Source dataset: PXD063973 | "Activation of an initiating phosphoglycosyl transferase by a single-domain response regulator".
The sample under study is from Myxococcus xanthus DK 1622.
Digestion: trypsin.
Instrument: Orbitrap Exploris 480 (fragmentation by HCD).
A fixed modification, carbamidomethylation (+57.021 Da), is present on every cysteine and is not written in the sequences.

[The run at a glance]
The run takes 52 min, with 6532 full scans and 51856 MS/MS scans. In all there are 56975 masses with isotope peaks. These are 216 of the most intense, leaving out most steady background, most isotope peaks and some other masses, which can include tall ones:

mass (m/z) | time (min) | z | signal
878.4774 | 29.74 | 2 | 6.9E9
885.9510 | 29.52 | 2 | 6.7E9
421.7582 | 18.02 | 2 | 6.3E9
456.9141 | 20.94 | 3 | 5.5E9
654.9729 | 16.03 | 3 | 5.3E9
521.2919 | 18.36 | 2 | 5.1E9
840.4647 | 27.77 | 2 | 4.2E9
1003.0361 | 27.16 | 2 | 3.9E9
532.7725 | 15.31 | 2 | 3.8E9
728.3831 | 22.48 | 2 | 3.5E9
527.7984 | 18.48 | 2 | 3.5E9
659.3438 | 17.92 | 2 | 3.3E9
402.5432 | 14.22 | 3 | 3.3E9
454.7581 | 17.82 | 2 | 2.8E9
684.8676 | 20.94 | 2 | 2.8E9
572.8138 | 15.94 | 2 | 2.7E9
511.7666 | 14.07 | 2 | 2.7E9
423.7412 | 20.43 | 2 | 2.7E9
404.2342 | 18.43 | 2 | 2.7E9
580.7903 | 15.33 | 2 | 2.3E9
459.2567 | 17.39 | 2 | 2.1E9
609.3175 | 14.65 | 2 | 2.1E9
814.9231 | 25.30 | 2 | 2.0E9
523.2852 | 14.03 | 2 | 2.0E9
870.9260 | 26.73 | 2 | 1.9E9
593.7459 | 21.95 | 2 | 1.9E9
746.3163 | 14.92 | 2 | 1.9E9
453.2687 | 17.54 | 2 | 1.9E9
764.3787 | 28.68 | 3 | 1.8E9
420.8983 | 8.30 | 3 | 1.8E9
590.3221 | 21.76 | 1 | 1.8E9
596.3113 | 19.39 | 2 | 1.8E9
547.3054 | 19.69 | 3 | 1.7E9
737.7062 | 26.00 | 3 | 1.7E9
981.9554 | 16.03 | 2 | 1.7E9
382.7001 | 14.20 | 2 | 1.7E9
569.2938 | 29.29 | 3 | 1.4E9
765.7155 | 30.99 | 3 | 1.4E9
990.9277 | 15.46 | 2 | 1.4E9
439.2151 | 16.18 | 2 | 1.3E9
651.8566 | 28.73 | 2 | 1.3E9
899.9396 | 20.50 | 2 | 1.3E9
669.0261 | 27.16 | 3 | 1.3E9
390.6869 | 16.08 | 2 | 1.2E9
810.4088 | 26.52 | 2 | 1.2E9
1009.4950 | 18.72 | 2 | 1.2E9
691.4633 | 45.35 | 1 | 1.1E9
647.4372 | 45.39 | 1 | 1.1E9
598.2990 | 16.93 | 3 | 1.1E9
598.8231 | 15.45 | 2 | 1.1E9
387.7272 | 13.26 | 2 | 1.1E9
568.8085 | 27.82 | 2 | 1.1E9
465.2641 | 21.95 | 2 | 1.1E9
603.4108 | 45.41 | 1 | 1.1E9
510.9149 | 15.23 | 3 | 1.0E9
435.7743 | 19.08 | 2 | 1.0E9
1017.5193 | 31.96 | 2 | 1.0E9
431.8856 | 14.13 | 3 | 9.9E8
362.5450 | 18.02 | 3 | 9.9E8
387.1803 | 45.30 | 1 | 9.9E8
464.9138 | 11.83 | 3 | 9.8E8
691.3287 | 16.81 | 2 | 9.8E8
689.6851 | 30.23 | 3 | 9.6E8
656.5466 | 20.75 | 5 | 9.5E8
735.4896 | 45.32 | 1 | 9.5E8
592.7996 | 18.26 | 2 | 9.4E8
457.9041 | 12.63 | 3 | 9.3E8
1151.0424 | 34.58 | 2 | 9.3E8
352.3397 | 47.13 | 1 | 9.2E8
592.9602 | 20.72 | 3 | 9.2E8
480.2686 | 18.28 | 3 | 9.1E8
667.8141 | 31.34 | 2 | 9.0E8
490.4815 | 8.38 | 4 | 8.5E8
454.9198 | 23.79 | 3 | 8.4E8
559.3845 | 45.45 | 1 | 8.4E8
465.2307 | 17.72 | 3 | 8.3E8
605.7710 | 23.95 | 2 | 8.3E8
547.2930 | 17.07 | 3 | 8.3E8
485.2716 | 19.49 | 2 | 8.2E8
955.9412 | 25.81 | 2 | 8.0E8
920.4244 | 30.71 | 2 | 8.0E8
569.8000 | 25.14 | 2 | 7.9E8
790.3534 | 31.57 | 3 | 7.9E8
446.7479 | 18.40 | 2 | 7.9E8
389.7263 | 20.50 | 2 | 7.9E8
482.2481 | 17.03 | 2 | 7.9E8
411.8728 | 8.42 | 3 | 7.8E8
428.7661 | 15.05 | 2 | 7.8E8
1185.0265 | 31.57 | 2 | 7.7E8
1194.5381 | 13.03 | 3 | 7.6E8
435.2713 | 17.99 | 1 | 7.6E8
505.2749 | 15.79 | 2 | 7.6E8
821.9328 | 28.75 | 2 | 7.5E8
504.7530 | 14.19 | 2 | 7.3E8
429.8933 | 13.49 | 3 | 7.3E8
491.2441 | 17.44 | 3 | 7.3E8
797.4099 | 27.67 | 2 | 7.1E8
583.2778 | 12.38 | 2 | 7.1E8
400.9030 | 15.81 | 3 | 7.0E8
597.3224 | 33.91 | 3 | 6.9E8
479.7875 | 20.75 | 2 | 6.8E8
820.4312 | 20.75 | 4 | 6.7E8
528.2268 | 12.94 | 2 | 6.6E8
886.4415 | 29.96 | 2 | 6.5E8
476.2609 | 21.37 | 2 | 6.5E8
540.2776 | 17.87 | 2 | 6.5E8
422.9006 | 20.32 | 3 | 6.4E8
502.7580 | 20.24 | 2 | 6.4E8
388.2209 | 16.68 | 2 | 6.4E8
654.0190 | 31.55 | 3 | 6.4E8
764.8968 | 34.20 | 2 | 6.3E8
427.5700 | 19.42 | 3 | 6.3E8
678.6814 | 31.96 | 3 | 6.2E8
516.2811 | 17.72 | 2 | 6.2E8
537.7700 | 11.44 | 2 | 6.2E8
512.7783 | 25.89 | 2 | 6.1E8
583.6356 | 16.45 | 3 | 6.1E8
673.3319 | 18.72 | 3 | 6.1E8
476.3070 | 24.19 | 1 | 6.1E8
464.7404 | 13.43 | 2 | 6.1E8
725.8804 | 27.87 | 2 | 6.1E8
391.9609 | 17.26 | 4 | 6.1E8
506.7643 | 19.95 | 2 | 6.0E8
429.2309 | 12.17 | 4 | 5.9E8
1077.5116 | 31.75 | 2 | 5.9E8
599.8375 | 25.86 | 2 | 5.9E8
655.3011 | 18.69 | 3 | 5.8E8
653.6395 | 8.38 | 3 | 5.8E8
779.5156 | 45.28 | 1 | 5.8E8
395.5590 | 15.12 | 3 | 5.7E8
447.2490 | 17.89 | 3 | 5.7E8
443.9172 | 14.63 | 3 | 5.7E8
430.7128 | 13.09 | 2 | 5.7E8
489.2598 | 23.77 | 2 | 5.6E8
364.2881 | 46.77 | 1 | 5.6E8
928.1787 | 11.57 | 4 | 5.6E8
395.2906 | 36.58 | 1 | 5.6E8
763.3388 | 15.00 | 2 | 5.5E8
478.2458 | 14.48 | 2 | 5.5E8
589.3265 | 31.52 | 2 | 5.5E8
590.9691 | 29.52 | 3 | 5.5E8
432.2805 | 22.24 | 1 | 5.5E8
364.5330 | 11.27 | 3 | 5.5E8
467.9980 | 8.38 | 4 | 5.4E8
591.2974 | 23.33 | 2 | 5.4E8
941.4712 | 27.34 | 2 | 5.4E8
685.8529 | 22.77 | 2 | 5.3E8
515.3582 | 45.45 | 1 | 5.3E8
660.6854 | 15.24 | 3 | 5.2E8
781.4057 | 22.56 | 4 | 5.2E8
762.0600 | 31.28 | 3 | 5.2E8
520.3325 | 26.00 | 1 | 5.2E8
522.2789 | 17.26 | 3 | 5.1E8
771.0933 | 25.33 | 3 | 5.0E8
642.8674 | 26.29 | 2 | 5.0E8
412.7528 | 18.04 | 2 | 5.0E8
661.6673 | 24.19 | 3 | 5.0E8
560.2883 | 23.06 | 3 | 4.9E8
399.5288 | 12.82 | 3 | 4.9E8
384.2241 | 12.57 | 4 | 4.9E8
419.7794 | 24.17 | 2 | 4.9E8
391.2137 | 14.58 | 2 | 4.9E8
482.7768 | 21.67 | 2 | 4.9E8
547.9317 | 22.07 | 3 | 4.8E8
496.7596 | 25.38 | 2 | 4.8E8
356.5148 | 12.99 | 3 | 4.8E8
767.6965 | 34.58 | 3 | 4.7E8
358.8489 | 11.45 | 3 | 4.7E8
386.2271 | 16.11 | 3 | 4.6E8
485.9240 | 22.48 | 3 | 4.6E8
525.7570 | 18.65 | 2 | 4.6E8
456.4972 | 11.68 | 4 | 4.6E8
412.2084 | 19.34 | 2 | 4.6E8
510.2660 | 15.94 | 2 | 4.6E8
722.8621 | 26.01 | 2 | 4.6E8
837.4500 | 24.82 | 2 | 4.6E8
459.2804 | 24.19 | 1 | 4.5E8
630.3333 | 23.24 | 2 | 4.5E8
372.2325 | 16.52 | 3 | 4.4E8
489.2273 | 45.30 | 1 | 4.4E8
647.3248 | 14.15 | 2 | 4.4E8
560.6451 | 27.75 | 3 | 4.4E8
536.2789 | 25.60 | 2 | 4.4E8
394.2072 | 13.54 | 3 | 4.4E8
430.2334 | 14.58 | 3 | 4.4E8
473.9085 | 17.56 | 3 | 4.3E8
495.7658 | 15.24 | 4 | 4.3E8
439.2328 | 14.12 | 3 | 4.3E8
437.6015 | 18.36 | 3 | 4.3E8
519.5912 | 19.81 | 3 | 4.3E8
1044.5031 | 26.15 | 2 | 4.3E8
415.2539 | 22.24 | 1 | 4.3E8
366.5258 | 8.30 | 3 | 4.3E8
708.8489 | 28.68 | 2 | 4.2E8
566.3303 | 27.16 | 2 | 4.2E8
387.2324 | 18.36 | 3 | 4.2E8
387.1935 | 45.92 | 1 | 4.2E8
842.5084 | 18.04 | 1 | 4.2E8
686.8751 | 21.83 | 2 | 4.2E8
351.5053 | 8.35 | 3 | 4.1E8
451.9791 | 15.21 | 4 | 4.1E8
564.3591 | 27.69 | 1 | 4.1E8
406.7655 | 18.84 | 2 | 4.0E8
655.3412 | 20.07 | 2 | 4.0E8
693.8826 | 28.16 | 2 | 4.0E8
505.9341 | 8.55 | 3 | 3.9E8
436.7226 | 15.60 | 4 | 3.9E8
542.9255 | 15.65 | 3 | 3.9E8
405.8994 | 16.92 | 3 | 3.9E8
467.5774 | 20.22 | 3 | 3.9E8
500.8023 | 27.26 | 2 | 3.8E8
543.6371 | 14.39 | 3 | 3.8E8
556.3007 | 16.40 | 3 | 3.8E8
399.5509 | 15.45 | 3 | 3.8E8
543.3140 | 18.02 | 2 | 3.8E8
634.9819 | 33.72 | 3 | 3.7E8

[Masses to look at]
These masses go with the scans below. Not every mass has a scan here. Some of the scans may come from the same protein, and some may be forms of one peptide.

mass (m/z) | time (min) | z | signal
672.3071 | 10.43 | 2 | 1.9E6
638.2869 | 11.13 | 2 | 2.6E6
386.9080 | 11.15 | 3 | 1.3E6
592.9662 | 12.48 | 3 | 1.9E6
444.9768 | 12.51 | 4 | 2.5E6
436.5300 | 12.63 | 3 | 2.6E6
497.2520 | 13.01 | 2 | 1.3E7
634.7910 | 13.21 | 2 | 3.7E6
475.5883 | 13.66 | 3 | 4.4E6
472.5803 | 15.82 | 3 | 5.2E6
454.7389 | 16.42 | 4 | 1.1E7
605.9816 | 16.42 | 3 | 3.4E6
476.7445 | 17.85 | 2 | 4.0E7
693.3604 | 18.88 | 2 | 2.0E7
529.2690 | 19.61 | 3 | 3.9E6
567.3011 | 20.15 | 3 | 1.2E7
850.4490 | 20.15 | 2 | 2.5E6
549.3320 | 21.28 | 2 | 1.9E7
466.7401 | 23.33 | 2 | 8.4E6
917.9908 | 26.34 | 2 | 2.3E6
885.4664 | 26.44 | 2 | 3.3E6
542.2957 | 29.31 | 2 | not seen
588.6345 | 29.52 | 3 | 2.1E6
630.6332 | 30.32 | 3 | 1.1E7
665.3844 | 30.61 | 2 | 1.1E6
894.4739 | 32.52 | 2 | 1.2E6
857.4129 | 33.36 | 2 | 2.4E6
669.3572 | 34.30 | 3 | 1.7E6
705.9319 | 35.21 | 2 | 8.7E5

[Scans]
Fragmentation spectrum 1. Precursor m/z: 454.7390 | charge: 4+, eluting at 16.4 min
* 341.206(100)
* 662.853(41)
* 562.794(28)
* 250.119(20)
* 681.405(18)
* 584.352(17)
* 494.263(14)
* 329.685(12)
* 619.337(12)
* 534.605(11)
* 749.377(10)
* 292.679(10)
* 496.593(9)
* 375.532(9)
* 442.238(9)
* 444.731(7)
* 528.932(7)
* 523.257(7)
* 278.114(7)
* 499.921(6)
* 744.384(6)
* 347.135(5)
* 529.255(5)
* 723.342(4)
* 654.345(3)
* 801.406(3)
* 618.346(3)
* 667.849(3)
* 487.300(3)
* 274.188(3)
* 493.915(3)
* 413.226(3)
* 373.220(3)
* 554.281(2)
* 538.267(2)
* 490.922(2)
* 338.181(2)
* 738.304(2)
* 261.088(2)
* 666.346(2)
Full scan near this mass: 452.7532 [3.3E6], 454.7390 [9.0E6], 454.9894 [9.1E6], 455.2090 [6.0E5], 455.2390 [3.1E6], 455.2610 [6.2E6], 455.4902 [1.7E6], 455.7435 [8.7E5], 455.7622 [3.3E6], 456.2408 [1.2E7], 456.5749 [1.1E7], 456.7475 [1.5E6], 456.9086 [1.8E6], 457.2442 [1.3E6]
Possible identities:
* TINYSIHVTEERPTR	secure, 99%
Ions assigned: int. NY-CO at 250.119 | int. NY at 278.114 | y(5)^2 at 329.685 | int. SIH at 338.181 | y(3) at 373.220 | y(9)^3 at 375.532 | y(10)^3 at 413.226 | y(11)^3 at 442.238 | y(7)^2 at 444.731 | y(8)^2 at 494.263 | y(12)^3 at 496.593 | y(13)^3 at 534.605 | y(9)-NH3^2 at 554.281 | y(9)^2 at 562.794 | y(10)^2 at 619.337 | y(11)-NH3^2 at 654.345 | y(11)^2 at 662.853 | y(12)^2 at 744.384 | y(13)^2 at 801.406

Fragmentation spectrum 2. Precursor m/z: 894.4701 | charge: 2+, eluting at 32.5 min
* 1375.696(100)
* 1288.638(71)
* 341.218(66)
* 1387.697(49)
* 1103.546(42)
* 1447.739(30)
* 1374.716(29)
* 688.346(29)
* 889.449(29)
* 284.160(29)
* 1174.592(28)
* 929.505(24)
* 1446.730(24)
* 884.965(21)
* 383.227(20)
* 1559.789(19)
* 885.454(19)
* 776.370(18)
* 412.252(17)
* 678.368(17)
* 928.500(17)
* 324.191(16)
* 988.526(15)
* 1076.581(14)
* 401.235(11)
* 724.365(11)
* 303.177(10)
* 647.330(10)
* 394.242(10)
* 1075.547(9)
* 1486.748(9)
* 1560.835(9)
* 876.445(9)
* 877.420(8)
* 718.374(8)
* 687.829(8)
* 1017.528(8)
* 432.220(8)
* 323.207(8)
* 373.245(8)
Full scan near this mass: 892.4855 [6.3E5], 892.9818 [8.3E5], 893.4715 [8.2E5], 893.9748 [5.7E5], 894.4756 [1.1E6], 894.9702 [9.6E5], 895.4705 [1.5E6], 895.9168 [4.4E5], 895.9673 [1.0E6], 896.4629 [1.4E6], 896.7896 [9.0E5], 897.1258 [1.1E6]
Possible identities:
* LSTVVNADVLNVMEAGR	secure, 99%
Ions assigned: b(3)-H2O at 284.160 | y(3) at 303.177 | a(4) at 373.245 | b(4)-H2O at 383.227 | b(4) at 401.235 | y(4) at 432.220 | y(7) at 776.370 | prec-H2O^2 at 885.454 | y(8) at 889.449 | y(9) at 988.526 | y(10) at 1103.546 | y(11) at 1174.592 | y(12) at 1288.638 | y(13) at 1387.697 | y(14) at 1486.748
Likely co-fragmented peptide: QVLAPSDFPLAGLDQSK [z=2] - b(3) at 341.218 | b(4) at 412.252 | y(6) at 647.330 | y(7) at 718.374

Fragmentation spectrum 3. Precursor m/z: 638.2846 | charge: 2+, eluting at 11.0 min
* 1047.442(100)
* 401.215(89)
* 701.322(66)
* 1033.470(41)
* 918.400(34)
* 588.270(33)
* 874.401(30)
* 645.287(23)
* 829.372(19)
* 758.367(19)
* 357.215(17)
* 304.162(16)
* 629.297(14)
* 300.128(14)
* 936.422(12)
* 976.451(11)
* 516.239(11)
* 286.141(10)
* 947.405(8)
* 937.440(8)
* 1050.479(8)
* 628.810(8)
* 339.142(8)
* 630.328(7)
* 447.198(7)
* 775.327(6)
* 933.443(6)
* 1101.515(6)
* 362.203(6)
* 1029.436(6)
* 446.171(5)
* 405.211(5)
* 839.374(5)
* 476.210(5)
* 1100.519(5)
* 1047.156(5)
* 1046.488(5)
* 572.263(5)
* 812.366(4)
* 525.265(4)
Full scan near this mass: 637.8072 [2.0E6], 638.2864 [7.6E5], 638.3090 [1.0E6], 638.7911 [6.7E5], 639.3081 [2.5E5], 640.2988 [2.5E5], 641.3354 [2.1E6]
Possible identities:
* NQGFQPQGDER	probable, 90%
Ions assigned: b(3) at 300.128 | y(2) at 304.162 | b(4) at 447.198 | y(4) at 476.210 | y(10)-H2O^2 at 572.263 | y(6) at 701.322 | y(7) at 829.372 | b(8)-H2O at 839.374 | y(8) at 976.451 | y(9) at 1033.470
Likely co-fragmented peptide: VKECIEDPER [z=2] - b(3) at 357.215 | y(3) at 401.215 | y(4) at 516.239 | b(5) at 630.328 | y(5) at 645.287 | y(6) at 758.367 | b(7) at 874.401 | y(7) at 918.400 | y(8) at 1047.442

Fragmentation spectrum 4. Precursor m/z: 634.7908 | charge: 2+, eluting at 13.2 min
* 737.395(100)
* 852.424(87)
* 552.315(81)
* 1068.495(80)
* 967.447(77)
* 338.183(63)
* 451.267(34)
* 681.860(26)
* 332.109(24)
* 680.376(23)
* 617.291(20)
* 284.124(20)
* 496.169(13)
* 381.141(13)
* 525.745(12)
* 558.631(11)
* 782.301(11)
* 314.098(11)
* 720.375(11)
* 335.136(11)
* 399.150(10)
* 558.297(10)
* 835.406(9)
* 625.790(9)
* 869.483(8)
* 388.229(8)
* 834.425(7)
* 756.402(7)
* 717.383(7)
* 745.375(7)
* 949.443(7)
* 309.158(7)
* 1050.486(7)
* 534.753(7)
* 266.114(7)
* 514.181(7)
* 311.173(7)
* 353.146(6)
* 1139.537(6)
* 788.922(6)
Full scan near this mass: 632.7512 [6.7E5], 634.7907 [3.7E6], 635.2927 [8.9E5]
Possible identities:
* EATDDGQTLYR	secure, 99%
Ions assigned: b(3)-H2O at 284.124 | int. TDD-H2O at 314.098 | int. TDD at 332.109 | y(2) at 338.183 | b(4)-H2O at 399.150 | y(3) at 451.267 | b(5)-H2O at 514.181 | y(9)-H2O^2 at 525.745 | y(9)^2 at 534.753 | y(4) at 552.315 | prec-H2O^2 at 625.790 | y(5) at 680.376 | y(6)-NH3 at 720.375 | y(6) at 737.395 | y(7) at 852.424 | y(8)-H2O at 949.443 | y(8) at 967.447 | y(9)-H2O at 1050.486 | y(9) at 1068.495 | y(10) at 1139.537

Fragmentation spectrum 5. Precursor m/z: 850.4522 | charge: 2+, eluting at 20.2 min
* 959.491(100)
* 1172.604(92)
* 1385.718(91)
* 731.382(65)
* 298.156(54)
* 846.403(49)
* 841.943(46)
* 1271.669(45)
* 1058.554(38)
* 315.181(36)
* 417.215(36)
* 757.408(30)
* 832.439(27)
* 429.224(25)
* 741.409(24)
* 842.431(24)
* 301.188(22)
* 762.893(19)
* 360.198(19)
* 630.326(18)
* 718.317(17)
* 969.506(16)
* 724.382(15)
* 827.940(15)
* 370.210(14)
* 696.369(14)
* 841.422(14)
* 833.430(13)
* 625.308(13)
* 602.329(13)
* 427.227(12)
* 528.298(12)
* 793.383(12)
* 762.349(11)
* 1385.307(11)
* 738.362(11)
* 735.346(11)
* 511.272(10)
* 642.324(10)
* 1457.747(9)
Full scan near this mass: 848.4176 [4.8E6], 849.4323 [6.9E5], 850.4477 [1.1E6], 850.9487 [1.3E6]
Possible identities:
* WKNVNVLDTGNVANR	probable, 90%
Ions assigned: b(2)-NH3 at 298.156 | b(2) at 315.181 | y(3) at 360.198 | int. NVNV at 427.227 | b(3) at 429.224 | b(4)-NH3 at 511.272 | b(4) at 528.298 | b(5)-NH3 at 625.308 | y(6) at 630.326 | b(5) at 642.324 | b(6)-NH3 at 724.382 | y(7) at 731.382 | b(6) at 741.409 | y(14)^2 at 757.408 | prec-NH3^2 at 841.943 | y(8) at 846.403 | y(9) at 959.491 | b(8) at 969.506 | y(10) at 1058.554 | y(11) at 1172.604 | y(12) at 1271.669 | y(13) at 1385.718

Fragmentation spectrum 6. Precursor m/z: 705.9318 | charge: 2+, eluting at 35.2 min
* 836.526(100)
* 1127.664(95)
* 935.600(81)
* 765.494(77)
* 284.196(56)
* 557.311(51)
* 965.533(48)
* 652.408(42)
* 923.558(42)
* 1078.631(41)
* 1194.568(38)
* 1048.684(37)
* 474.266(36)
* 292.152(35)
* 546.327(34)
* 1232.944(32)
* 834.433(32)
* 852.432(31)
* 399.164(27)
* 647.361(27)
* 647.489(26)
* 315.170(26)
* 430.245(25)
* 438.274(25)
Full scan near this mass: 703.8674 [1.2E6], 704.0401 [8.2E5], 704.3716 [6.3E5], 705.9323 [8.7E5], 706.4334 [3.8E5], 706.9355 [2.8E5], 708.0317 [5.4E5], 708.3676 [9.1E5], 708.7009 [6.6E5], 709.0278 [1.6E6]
Possible identities:
* LAVPVKLDVLASSV	probable, 90%
Ions assigned: b(3) at 284.196 | y(3) at 292.152 | int. PVKLDV at 652.408 | b(8) at 836.526 | b(9) at 935.600 | b(10) at 1048.684 | y(11) at 1127.664

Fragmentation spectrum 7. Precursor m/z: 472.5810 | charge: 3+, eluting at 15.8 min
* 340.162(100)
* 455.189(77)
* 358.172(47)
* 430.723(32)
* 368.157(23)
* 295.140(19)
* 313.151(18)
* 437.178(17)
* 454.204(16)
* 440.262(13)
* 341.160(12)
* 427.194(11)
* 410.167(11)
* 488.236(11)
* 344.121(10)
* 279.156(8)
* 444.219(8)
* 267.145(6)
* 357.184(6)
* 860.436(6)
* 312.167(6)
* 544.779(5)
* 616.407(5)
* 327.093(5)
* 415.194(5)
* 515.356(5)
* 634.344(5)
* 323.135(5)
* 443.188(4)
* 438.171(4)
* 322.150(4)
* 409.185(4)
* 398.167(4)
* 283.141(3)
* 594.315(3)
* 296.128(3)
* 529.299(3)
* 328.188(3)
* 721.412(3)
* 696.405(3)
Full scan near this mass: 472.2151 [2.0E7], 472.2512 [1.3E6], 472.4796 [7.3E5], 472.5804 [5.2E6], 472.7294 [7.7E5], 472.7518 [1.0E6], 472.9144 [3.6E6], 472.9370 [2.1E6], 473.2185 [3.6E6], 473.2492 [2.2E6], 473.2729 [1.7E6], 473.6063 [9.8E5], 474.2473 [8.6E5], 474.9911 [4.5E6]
Possible identities:
* EVVLDPEGHPAPR	probable, 90%
Ions assigned: b(3) at 328.188 | y(8)^2 at 430.723 | y(4) at 440.262 | y(9)^2 at 488.236 | y(10)^2 at 544.779 | y(11)^2 at 594.315 | y(6) at 634.344 | y(8) at 860.436

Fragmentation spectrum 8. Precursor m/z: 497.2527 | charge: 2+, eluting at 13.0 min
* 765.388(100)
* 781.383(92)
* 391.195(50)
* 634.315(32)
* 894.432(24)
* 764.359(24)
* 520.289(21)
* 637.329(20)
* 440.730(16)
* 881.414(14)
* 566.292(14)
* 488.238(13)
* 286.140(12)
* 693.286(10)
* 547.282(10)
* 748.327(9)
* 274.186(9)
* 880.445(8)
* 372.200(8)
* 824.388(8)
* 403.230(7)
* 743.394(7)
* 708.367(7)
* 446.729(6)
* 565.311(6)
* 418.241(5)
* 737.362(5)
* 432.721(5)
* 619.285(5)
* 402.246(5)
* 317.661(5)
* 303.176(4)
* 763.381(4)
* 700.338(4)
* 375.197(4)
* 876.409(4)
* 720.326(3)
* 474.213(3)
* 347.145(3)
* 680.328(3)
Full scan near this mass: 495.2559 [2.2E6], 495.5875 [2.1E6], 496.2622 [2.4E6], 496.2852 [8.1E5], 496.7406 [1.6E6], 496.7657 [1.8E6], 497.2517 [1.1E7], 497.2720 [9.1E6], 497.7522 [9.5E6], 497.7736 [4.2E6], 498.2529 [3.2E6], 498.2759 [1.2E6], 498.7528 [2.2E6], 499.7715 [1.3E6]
Possible identities:
* VEGAAYEVR	secure, 99%
Ions assigned: y(2) at 274.186 | b(3) at 286.140 | y(3) at 403.230 | y(4) at 566.292 | y(5) at 637.329 | y(6) at 708.367 | b(7) at 720.326 | y(7) at 765.388 | y(8) at 894.432

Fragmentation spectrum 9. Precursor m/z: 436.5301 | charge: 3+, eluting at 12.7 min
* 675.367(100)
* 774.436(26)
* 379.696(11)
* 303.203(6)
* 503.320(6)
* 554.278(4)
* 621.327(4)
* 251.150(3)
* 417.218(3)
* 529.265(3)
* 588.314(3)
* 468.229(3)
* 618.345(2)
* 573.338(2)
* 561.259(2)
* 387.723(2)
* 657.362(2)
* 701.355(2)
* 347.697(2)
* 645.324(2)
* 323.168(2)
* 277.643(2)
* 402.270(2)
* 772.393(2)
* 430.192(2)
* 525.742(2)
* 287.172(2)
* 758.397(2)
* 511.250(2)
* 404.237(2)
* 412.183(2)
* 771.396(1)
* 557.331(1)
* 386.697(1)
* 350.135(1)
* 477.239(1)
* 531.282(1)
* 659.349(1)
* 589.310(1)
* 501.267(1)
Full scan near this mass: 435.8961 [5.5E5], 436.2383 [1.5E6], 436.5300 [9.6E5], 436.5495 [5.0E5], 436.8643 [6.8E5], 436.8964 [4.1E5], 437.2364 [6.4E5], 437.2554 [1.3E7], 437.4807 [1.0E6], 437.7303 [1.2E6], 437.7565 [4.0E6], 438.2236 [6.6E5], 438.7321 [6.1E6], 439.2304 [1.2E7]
Possible identities:
* GEADYAFHGANR	probable, 90%
Ions assigned: y(5)^2 at 277.643 | y(7)^2 at 386.697 | y(4) at 417.218 | y(8)^2 at 468.229 | y(9)^2 at 525.742 | y(5) at 554.278 | y(10)^2 at 561.259 | y(6) at 701.355 | y(7) at 772.393

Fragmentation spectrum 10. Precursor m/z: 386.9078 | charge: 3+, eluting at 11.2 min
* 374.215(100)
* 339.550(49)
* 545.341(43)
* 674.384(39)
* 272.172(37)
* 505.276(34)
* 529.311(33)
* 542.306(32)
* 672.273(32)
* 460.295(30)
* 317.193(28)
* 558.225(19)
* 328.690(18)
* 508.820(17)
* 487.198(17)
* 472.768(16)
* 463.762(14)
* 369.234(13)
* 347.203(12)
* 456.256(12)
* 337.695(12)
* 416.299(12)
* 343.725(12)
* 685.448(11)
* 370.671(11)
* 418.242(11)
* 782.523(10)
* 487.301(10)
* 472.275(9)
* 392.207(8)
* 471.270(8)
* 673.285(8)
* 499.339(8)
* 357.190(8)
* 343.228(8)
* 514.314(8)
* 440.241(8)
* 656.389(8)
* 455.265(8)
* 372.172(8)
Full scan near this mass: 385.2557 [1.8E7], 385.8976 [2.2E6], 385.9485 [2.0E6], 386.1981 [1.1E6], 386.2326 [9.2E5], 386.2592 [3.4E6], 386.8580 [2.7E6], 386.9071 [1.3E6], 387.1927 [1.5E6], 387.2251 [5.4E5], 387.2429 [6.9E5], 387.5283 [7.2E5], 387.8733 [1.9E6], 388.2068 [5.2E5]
Possible identities:
* AAPHALVVKPR	probable, 90%
Ions assigned: y(2) at 272.172 | y(9)^3 at 339.550 | y(8)^2 at 460.295 | y(4) at 499.339 | y(9)^2 at 508.820 | y(7) at 782.523
Likely co-fragmented peptide: AHYDANIGAAR [z=3] - y(3) at 317.193 | y(4) at 374.215 | y(5) at 487.301 | b(6) at 672.273

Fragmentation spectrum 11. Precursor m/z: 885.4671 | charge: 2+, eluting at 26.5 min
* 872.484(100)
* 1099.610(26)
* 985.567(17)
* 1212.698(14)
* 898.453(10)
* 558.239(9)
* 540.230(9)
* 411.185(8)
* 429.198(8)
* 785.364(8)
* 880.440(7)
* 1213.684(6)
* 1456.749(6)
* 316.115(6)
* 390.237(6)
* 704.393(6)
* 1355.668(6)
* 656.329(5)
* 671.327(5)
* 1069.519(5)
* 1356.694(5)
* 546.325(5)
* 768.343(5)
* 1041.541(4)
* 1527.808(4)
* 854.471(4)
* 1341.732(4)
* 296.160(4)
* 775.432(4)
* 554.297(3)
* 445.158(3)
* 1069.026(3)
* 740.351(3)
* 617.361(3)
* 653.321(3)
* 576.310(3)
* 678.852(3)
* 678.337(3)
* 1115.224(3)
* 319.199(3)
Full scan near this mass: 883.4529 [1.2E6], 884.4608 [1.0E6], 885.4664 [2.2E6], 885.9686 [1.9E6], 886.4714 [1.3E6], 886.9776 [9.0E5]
Possible identities:
* EIADELNLPASAGVATAK	secure, 99%
Ions assigned: b(3)-H2O at 296.160 | int. ADE at 316.115 | y(3) at 319.199 | y(4) at 390.237 | b(4)-H2O at 411.185 | b(4) at 429.198 | b(5)-H2O at 540.230 | y(6) at 546.325 | b(5) at 558.239 | y(7) at 617.361 | b(6)-H2O at 653.321 | b(6) at 671.327 | y(8) at 704.393 | b(7)-NH3 at 768.343 | y(9) at 775.432 | b(7) at 785.364 | y(10)-H2O at 854.471 | y(10) at 872.484 | b(8)-H2O at 880.440 | b(8) at 898.453 | y(11) at 985.567 | y(12) at 1099.610 | y(13) at 1212.698 | y(14) at 1341.732 | y(15) at 1456.749 | y(16) at 1527.808

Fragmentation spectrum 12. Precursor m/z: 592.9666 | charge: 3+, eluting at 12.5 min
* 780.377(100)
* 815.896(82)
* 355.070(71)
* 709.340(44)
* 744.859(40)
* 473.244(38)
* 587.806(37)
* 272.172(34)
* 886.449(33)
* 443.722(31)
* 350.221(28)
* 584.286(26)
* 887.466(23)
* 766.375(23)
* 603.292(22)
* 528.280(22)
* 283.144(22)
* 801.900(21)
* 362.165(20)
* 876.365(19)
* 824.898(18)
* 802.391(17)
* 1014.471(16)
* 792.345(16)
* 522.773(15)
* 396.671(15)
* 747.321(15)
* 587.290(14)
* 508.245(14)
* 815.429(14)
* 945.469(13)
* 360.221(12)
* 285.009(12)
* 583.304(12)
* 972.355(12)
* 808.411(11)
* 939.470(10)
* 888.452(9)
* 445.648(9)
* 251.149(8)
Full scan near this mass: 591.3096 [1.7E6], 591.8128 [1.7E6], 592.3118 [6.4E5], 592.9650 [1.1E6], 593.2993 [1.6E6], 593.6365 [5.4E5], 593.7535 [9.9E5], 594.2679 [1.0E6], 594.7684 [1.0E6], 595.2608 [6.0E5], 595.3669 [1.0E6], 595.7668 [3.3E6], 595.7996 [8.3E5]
Possible identities:
* YARPDATREEVEAAAK	probable, 90%
Ions assigned: y(4) at 360.221 | prec-NH3^3 at 587.290 | y(11)^2 at 587.806 | b(5) at 603.292 | b(12)^2 at 709.340 | b(13)^2 at 744.859 | b(14)^2 at 780.377 | b(15)^2 at 815.896

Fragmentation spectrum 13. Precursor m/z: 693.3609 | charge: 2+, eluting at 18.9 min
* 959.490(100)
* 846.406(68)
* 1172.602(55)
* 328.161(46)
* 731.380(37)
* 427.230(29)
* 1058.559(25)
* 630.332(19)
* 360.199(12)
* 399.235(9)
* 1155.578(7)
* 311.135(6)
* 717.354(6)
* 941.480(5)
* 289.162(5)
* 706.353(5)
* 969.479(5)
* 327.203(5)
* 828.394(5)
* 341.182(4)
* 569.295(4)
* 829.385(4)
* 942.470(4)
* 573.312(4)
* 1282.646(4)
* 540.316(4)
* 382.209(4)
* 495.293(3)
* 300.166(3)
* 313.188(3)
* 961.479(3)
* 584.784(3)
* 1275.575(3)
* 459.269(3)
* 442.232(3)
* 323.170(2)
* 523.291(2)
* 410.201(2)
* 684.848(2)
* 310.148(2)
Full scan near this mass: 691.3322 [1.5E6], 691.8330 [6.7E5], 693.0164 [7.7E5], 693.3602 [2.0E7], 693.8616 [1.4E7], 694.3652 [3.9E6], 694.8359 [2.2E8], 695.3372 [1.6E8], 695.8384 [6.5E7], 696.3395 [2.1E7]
Relative to scan 5, this peptide measures about 314.18 Da lighter. Shared peaks include that scan's y(3), y(6), y(7), y(8), y(9), y(10) and y(11). Shifted by that mass: scan 5's b(6) to 427.230 (b(4) here).
Possible identities:
* NVNVLDTGNVANR	secure, 99%
Ions assigned: y(2) at 289.162 | a(3) at 300.166 | b(3)-H2O at 310.148 | b(3)-NH3 at 311.135 | int. VNV at 313.188 | int. NVL at 327.203 | b(3) at 328.161 | y(3) at 360.199 | a(4) at 399.235 | b(4)-NH3 at 410.201 | b(4) at 427.230 | int. NVLD at 442.232 | y(4) at 459.269 | b(5)-NH3 at 523.291 | b(5) at 540.316 | y(5) at 573.312 | y(6) at 630.332 | prec-NH3^2 at 684.848 | y(7) at 731.380 | y(8)-H2O at 828.394 | y(8)-NH3 at 829.385 | y(8) at 846.406 | y(9)-H2O at 941.480 | y(9)-NH3 at 942.470 | y(9) at 959.490 | y(10) at 1058.559 | y(11)-NH3 at 1155.578 | y(11) at 1172.602

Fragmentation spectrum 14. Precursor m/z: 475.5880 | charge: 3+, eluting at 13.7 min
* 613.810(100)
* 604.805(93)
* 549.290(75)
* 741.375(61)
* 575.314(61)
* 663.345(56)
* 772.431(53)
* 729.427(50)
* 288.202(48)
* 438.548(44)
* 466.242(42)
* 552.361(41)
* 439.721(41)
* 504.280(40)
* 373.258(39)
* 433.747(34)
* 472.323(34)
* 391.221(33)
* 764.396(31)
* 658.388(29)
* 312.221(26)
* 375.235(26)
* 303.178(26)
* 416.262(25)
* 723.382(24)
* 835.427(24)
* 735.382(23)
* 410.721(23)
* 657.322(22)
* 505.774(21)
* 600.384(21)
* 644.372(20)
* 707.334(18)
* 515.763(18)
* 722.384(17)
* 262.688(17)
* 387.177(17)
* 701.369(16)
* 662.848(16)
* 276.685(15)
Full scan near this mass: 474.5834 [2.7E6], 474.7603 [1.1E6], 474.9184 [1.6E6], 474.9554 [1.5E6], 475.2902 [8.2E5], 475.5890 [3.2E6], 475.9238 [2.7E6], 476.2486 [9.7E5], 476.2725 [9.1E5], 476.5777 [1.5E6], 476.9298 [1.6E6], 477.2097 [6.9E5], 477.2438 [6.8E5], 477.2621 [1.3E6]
Possible identities:
* VVESGSHAELLQR	secure, 99%
Ions assigned: y(2) at 303.178 | y(3) at 416.262 | y(7)^2 at 433.747 | y(9)^2 at 505.774 | y(10)^2 at 549.290 | y(11)-H2O^2 at 604.805 | y(11)^2 at 613.810 | y(5) at 658.388 | y(12)^2 at 663.345 | y(6) at 729.427
Likely co-fragmented peptide: KRPAVVGDQVVVR [z=3] - y(3) at 373.258 | y(4) at 472.323 | b(5) at 552.361 | y(5) at 600.384 | y(7) at 772.431

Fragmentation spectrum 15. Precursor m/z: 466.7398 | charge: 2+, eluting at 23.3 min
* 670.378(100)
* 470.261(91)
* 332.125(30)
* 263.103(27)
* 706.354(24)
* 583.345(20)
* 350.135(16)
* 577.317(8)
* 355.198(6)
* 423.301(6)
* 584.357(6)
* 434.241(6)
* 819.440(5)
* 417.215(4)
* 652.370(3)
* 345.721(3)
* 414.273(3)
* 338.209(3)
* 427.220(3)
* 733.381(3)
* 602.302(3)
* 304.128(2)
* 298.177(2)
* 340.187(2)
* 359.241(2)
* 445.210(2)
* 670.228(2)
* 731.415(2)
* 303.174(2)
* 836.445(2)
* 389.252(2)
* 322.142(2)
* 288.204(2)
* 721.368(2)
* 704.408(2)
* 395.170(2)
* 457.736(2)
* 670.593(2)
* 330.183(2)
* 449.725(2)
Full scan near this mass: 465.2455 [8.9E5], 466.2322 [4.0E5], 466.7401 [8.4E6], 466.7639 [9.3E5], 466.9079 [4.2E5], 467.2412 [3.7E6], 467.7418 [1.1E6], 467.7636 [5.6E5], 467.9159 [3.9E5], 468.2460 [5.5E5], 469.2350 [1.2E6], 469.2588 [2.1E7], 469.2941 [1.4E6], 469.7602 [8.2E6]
Possible identities:
* DFSLPEPK	favoured, 65%
Ions assigned: b(2) at 263.103 | int. SLP at 298.177 | a(3) at 322.142 | b(3)-H2O at 332.125 | int. LPE at 340.187 | b(3) at 350.135 | y(3)-H2O at 355.198 | int. SLPE at 427.220 | b(4)-H2O at 445.210 | prec-H2O^2 at 457.736 | y(4) at 470.261 | y(5) at 583.345 | y(6)-H2O at 652.370 | y(6) at 670.378

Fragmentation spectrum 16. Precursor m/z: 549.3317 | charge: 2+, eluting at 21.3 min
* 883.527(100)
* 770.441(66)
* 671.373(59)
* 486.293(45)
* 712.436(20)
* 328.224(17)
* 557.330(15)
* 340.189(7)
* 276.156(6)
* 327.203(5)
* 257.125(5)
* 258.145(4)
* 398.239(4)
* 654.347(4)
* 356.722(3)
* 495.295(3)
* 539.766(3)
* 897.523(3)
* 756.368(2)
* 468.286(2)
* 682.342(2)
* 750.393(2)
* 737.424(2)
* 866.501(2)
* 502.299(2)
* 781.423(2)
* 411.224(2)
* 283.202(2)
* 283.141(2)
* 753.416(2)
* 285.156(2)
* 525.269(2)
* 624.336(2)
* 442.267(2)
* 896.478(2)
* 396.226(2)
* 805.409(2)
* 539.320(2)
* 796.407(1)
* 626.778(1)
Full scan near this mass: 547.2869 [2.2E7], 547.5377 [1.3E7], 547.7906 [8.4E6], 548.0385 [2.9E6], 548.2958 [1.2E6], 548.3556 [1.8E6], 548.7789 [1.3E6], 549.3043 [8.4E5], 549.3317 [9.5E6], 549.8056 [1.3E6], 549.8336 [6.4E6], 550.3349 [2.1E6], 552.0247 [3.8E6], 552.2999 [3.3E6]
Possible identities:
* TIIVNAPIEK	secure, 99%
Ions assigned: y(2)-H2O at 258.145 | y(2) at 276.156 | int. NAP at 283.141 | int. VNA at 285.156 | int. IVN at 327.203 | b(3) at 328.224 | int. PIE at 340.189 | int. NAPI at 396.226 | int. IVNA at 398.239 | int. APIE at 411.224 | y(8)^2 at 442.267 | y(4)-H2O at 468.286 | y(4) at 486.293 | y(5)-H2O at 539.320 | y(5) at 557.330 | y(6)-NH3 at 654.347 | y(6) at 671.373 | y(7)-NH3 at 753.416 | y(7) at 770.441 | y(8)-NH3 at 866.501 | y(8) at 883.527

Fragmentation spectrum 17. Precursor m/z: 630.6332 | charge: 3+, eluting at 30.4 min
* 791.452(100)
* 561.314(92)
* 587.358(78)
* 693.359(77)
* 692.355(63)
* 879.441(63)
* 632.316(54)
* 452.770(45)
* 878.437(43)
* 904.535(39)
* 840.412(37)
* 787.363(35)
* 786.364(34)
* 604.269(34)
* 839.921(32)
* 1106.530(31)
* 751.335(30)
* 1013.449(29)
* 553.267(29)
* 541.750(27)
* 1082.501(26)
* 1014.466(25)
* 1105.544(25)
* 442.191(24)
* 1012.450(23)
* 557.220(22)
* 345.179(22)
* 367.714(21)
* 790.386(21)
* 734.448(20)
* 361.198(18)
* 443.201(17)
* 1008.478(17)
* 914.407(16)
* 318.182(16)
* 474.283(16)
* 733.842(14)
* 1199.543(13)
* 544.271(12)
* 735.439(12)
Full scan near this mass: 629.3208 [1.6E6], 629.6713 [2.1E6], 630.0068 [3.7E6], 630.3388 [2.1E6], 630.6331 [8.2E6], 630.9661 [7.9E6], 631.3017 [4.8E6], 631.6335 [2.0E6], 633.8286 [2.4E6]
Possible identities:
* TKDPTQDPEWMSLWR	secure, 99%
Ions assigned: b(3) at 345.179 | y(2) at 361.198 | int. DPTQ at 442.191 | y(3) at 474.283 | y(4) at 561.314 | y(5) at 692.355 | b(7) at 786.364 | y(6) at 878.437 | b(9) at 1012.450

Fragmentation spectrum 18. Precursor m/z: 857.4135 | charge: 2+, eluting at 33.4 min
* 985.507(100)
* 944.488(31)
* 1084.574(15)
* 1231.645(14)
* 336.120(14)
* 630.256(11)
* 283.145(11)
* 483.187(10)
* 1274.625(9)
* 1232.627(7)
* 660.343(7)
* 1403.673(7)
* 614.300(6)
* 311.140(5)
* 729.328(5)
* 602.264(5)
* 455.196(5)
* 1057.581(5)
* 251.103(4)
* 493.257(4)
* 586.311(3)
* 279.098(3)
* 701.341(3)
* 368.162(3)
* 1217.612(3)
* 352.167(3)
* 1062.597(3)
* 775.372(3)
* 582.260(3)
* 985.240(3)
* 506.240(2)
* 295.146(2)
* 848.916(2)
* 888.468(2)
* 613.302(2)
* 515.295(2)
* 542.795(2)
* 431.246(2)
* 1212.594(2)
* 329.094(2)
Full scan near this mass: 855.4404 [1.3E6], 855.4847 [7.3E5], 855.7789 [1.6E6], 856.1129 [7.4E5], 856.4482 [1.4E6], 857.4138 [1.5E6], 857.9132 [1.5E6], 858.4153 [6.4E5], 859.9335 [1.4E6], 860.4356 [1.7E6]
Possible identities:
* DYGFFVPLDSAGAQAR	secure, 99%
Ions assigned: a(2) at 251.103 | b(2) at 279.098 | int. FF at 295.146 | b(3) at 336.120 | int. GFF at 352.167 | int. YGF at 368.162 | a(4) at 455.196 | b(4) at 483.187 | y(10)^2 at 493.257 | y(11)^2 at 542.795 | a(5) at 602.264 | b(5) at 630.256 | y(7) at 660.343 | b(6) at 729.328 | y(8) at 775.372 | y(10) at 985.507 | y(11) at 1084.574 | y(12) at 1231.645
Likely co-fragmented peptide: YFEGCLPIEVMAER [z=2] - b(2) at 311.140 | y(4) at 506.240 | y(8) at 944.488 | y(10) at 1217.612 | y(11) at 1274.625 | y(12) at 1403.673

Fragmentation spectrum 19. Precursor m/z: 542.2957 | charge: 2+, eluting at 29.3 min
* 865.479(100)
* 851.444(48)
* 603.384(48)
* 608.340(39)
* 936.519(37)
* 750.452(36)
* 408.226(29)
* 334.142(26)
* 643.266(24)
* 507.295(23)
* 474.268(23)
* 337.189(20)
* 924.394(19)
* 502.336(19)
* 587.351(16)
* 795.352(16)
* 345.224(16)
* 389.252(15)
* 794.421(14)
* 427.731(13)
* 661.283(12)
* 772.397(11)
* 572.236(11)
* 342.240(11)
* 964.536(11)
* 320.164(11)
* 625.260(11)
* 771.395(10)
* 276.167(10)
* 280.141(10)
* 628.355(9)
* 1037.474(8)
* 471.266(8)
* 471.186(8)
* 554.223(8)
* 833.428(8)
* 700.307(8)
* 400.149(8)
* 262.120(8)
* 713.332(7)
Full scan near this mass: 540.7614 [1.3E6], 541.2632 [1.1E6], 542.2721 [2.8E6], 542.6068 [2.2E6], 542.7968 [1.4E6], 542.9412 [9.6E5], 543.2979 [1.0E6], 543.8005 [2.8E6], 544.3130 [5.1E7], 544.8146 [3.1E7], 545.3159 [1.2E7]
Possible identities:
* FADFTLITR	secure, 99%
Ions assigned: y(2) at 276.167 | b(3) at 334.142 | y(3) at 389.252 | y(4) at 502.336 | y(5) at 603.384 | y(6) at 750.452 | y(7) at 865.479 | y(8) at 936.519

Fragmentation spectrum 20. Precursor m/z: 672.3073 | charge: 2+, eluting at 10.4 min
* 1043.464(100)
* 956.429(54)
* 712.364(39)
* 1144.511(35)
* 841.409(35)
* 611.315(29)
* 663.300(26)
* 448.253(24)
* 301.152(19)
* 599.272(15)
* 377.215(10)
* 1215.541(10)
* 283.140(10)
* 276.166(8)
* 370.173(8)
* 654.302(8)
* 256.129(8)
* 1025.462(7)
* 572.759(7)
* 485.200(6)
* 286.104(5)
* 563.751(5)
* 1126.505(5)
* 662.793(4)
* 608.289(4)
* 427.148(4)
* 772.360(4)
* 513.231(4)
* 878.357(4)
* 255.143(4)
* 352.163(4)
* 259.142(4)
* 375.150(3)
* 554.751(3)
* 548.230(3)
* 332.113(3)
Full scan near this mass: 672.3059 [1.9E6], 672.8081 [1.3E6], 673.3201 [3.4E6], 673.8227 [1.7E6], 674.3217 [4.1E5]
Possible identities:
* GAATSDETYATTR	secure, 99%
Ions assigned: y(2)-NH3 at 259.142 | y(2) at 276.166 | b(4)-H2O at 283.140 | b(4) at 301.152 | b(5)-H2O at 370.173 | int. ATSD at 375.150 | y(3) at 377.215 | y(4) at 448.253 | b(6)-H2O at 485.200 | y(9)-H2O^2 at 513.231 | y(10)-H2O^2 at 563.751 | y(10)^2 at 572.759 | y(11)-H2O^2 at 599.272 | y(5) at 611.315 | prec-H2O^2 at 663.300 | y(6) at 712.364 | y(7) at 841.409 | b(9)-H2O at 878.357 | y(8) at 956.429 | y(9)-H2O at 1025.462 | y(9) at 1043.464 | y(10)-H2O at 1126.505 | y(10) at 1144.511 | y(11) at 1215.541

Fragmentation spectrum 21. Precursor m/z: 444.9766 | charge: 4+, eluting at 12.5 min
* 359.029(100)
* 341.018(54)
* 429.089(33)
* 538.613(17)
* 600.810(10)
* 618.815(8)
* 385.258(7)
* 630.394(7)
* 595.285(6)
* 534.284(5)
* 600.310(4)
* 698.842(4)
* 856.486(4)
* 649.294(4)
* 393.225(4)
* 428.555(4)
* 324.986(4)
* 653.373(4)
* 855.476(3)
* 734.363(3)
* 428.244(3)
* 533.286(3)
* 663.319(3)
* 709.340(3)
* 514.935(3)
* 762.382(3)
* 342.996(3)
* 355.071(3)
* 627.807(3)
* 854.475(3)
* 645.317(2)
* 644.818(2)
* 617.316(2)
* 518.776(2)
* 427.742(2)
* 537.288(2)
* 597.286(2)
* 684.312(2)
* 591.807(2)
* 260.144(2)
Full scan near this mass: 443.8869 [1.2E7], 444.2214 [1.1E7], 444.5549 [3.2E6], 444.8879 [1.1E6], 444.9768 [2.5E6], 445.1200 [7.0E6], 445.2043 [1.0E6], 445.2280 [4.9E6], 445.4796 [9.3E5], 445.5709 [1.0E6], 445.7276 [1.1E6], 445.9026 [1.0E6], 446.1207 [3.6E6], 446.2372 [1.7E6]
Possible identities:
* YARPDATREEVEAAAK	probable, 90%
Ions assigned: y(14)^3 at 514.935 | y(15)^3 at 538.613 | b(10)^2 at 595.285 | b(11)^2 at 644.818 | y(12)^2 at 645.317 | b(12)^2 at 709.340

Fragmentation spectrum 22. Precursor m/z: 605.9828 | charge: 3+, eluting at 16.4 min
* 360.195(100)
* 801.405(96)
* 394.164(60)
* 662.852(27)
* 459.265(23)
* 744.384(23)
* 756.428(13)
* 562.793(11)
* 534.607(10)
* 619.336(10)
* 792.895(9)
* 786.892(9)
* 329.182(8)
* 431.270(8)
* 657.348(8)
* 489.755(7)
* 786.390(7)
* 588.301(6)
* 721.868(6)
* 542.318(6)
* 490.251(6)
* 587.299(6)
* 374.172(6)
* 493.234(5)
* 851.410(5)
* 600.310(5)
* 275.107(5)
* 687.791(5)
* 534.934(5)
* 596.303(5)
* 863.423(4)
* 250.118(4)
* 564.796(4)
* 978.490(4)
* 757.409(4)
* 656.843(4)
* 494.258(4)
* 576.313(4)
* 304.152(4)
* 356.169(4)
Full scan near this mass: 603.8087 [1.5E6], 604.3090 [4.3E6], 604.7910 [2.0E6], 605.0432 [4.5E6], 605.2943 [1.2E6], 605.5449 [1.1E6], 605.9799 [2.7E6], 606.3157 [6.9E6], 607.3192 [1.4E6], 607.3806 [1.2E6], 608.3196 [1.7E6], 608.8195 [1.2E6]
Same neutral mass as scan 1, in a different charge state and at about the same time. Shared peaks include that scan's y(9)^2, y(10)^2, y(11)^2, y(12)^2, y(13)^2 and y(13)^3.
Possible identities:
* TINYSIHVTEERPTR	probable, 90%
Ions assigned: b(3) at 329.182 | y(13)^3 at 534.607 | y(9)^2 at 562.793 | prec-NH3^3 at 600.310 | y(10)^2 at 619.336 | y(11)^2 at 662.852 | y(12)^2 at 744.384 | y(13)-NH3^2 at 792.895 | y(13)^2 at 801.405

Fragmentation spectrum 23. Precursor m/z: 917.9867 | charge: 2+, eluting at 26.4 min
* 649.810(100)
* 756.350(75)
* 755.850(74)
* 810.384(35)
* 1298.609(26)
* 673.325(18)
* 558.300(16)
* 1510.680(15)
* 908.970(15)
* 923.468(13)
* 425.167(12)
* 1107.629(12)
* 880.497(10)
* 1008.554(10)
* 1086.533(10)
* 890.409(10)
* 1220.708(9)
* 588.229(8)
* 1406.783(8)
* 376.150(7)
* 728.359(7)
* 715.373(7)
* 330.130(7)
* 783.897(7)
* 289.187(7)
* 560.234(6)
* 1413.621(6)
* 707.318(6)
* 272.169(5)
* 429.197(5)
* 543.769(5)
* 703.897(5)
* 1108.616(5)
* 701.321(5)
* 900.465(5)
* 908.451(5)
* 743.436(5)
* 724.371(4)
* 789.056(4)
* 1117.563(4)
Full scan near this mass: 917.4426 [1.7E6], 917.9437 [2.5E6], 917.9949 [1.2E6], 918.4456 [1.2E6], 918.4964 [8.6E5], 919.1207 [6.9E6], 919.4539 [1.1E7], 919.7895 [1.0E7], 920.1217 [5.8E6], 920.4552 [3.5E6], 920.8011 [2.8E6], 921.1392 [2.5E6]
Possible identities:
* EAEVWLVQHAGQVVAAK	probable, 90%
Ions assigned: y(3) at 289.187 | b(3) at 330.130 | b(4) at 429.197 | y(13)^2 at 703.897 | b(13)^2 at 724.371 | b(6) at 728.359 | y(8) at 743.436 | y(9) at 880.497 | y(10) at 1008.554 | y(11) at 1107.629 | y(12) at 1220.708 | y(13) at 1406.783

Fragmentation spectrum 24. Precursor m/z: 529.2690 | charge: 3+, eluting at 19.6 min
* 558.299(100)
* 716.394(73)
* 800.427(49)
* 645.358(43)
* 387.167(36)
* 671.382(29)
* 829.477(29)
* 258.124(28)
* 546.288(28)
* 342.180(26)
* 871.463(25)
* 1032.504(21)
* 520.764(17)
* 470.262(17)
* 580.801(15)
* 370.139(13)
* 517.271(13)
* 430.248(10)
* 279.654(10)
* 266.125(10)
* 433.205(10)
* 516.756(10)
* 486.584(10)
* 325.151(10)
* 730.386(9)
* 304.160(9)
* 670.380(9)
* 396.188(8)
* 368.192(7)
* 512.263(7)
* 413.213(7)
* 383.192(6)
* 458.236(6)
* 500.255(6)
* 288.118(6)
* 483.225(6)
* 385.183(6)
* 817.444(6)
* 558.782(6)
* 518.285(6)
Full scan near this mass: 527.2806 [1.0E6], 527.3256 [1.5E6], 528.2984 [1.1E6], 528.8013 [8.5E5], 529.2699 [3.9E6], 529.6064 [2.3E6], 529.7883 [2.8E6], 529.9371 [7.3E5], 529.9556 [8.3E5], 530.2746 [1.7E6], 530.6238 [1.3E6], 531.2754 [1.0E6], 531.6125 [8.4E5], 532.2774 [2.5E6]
Possible identities:
* GAHYKPDFSLPEPK	probable, 90%
Ions assigned: b(3) at 266.125 | b(7)^2 at 385.183 | y(4) at 470.262 | y(12)^3 at 486.584 | b(10)^2 at 558.782 | y(6) at 670.380 | y(7)-NH3 at 800.427 | y(7) at 817.444

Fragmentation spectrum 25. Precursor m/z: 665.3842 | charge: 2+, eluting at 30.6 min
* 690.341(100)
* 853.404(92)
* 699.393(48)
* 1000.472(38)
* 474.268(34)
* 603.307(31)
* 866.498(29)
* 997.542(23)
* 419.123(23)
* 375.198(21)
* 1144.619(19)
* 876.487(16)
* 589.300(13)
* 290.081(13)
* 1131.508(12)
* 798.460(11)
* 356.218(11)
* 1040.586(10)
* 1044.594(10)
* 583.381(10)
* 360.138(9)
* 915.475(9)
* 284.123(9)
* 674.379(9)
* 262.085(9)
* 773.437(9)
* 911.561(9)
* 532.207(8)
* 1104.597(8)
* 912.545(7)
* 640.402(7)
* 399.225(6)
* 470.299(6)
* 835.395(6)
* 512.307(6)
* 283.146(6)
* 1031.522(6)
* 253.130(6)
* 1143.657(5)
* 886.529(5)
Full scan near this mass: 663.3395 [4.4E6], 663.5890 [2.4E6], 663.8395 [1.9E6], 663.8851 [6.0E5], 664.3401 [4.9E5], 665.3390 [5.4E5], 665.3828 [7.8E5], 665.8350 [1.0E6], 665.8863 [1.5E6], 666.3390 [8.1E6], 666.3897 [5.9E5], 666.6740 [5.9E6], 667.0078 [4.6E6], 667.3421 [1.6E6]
Possible identities:
* SVVSALVETSLPK	probable, 90%
Ions assigned: y(6) at 674.379 | y(7) at 773.437 | y(8) at 886.529 | y(10) at 1044.594 | y(11) at 1143.657
Likely co-fragmented peptide: VKEILGPEMFYSEVAER [z=3] - y(3) at 375.198 | b(4) at 470.299 | y(4) at 474.268 | b(5) at 583.381 | y(5) at 603.307 | b(6) at 640.402 | y(6) at 690.341 | y(7) at 853.404 | b(8) at 866.498 | b(9) at 997.542 | y(8) at 1000.472 | y(9) at 1131.508

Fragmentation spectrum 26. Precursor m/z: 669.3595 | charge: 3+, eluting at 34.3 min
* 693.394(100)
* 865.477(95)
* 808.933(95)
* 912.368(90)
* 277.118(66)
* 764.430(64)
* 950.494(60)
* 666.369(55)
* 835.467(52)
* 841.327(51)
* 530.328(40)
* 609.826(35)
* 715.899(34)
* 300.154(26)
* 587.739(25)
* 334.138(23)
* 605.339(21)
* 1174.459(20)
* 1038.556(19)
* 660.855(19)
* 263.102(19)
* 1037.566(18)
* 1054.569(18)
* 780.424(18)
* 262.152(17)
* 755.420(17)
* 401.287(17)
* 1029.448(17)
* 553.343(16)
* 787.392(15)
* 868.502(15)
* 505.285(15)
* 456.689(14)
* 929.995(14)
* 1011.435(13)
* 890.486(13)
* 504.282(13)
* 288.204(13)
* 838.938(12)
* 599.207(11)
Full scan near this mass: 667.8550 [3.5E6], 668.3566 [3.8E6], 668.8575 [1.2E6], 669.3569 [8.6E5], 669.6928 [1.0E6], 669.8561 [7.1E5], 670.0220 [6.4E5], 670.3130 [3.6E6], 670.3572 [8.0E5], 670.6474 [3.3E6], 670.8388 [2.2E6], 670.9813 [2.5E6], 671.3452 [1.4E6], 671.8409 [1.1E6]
Possible identities:
* FELGEVIATSALLRDESR	probable, 90%
Ions assigned: y(2) at 262.152 | b(2) at 277.118 | int. ELG at 300.154 | y(11)^2 at 609.826 | y(12)^2 at 666.369 | y(13)^2 at 715.899 | y(14)^2 at 780.424 | y(15)^2 at 808.933 | y(16)^2 at 865.477 | y(17)^2 at 929.995

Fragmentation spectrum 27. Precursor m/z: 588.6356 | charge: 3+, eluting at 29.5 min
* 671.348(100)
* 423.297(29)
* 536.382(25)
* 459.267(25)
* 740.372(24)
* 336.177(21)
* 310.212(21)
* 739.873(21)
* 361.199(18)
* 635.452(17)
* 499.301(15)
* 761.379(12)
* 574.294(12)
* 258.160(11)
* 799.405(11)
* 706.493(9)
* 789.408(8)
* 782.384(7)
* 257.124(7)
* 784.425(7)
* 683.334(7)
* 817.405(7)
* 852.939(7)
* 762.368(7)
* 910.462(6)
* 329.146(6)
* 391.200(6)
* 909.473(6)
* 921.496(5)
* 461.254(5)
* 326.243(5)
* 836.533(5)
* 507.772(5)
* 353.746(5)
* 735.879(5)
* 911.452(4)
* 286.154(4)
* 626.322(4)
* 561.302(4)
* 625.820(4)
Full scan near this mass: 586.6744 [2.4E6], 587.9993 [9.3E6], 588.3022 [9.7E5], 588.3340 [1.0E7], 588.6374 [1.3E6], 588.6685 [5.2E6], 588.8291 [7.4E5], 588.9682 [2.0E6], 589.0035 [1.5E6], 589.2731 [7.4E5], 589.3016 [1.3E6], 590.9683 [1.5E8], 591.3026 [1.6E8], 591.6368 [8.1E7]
Possible identities: no peptide assigned
Part of the spectrum fits: PIVLIVAEQQPDGNLR [z=3] - b(3) at 310.212 | b(4) at 423.297 | y(4) at 459.267 | b(5) at 536.382 | y(5) at 574.294 | b(6) at 635.452 | y(6) at 671.348 | y(7) at 799.405

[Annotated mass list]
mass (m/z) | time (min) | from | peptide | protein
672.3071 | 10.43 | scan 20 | GAATSDETYATTR | mmgB
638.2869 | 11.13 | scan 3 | NQGFQPQGDER | non-specific serine/threonine protein kinase (Q1D9Y8)
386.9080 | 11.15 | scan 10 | AAPHALVVKPR | dinB
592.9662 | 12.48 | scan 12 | YARPDATREEVEAAAK | ABC transporter, permease/ATP-binding protein (Q1D395)
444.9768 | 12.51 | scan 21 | YARPDATREEVEAAAK | ABC transporter, permease/ATP-binding protein (Q1D395)
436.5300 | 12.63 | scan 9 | GEADYAFHGANR | sdhA
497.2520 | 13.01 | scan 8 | VEGAAYEVR | DUF1285 domain-containing protein (Q1DCC6)
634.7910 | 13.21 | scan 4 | EATDDGQTLYR | dinB
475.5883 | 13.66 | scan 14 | VVESGSHAELLQR | ABC transporter, permease/ATP-binding protein (Q1D395)
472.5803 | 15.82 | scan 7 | EVVLDPEGHPAPR | non-specific serine/threonine protein kinase (Q1D9Y8)
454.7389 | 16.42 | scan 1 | TINYSIHVTEERPTR | Cyclase/dehydrase (Q1D3Z8)
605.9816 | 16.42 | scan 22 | TINYSIHVTEERPTR | Cyclase/dehydrase (Q1D3Z8)
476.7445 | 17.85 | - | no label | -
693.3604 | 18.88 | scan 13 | NVNVLDTGNVANR | sdhA
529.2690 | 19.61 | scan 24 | GAHYKPDFSLPEPK | sdhA
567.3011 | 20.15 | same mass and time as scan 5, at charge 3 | WKNVNVLDTGNVANR | sdhA
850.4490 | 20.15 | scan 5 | WKNVNVLDTGNVANR | sdhA
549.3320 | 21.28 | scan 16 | TIIVNAPIEK | Cyclase/dehydrase (Q1D3Z8)
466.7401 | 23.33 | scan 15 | DFSLPEPK (uncertain) | sdhA, if the peptide is right
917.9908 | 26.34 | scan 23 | EAEVWLVQHAGQVVAAK | non-specific serine/threonine protein kinase (Q1D9Y8)
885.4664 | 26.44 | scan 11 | EIADELNLPASAGVATAK | dinB
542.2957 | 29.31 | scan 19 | FADFTLITR | dinB
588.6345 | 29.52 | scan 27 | no label | -
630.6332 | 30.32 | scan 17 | TKDPTQDPEWMSLWR | sdhA
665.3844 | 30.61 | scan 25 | SVVSALVETSLPK | Cyclase/dehydrase (Q1D3Z8)
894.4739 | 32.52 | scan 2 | LSTVVNADVLNVMEAGR | ABC transporter, permease/ATP-binding protein (Q1D395)
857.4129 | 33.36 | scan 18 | DYGFFVPLDSAGAQAR | DUF4920 domain-containing protein (Q1DCB1)
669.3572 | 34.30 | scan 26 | FELGEVIATSALLRDESR | sdhA
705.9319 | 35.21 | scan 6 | LAVPVKLDVLASSV | DUF1285 domain-containing protein (Q1DCC6)

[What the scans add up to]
- Scans 1, 16, 22 and 25: 3 peptides of Cyclase/dehydrase (MXAN_4454, Q1D3Z8). These scans cover residues 7-16, 58-72 and 117-129 of its 141 residues.
- Scans 2, 12, 14 and 21: 3 peptides of ABC transporter, permease/ATP-binding protein (MXAN_4716, Q1D395). These scans cover residues 445-460 and 544-573 of its 594 residues.
- Scans 3, 7 and 23: 3 peptides of non-specific serine/threonine protein kinase (MXAN_2315, Q1D9Y8). These scans cover residues 26-42, 120-132 and 262-272 of its 607 residues.
- Scans 4, 10, 11 and 19: 4 peptides of DNA polymerase IV (dinB, Q1D9A8). These scans cover residues 68-78, 132-149, 293-301 and 307-317 of its 406 residues.
- Scans 5, 9, 13, 17, 24 and 26: 6 peptides of succinate dehydrogenase (sdhA, Q1D6J1). These scans cover residues 404-415, 515-529 and 541-587 of its 626 residues. Scan 15 may belong here too.
- Scans 6 and 8: 2 peptides of DUF1285 domain-containing protein (MXAN_1440, Q1DCC6). These scans cover residues 75-83 and 160-173 of its 173 residues.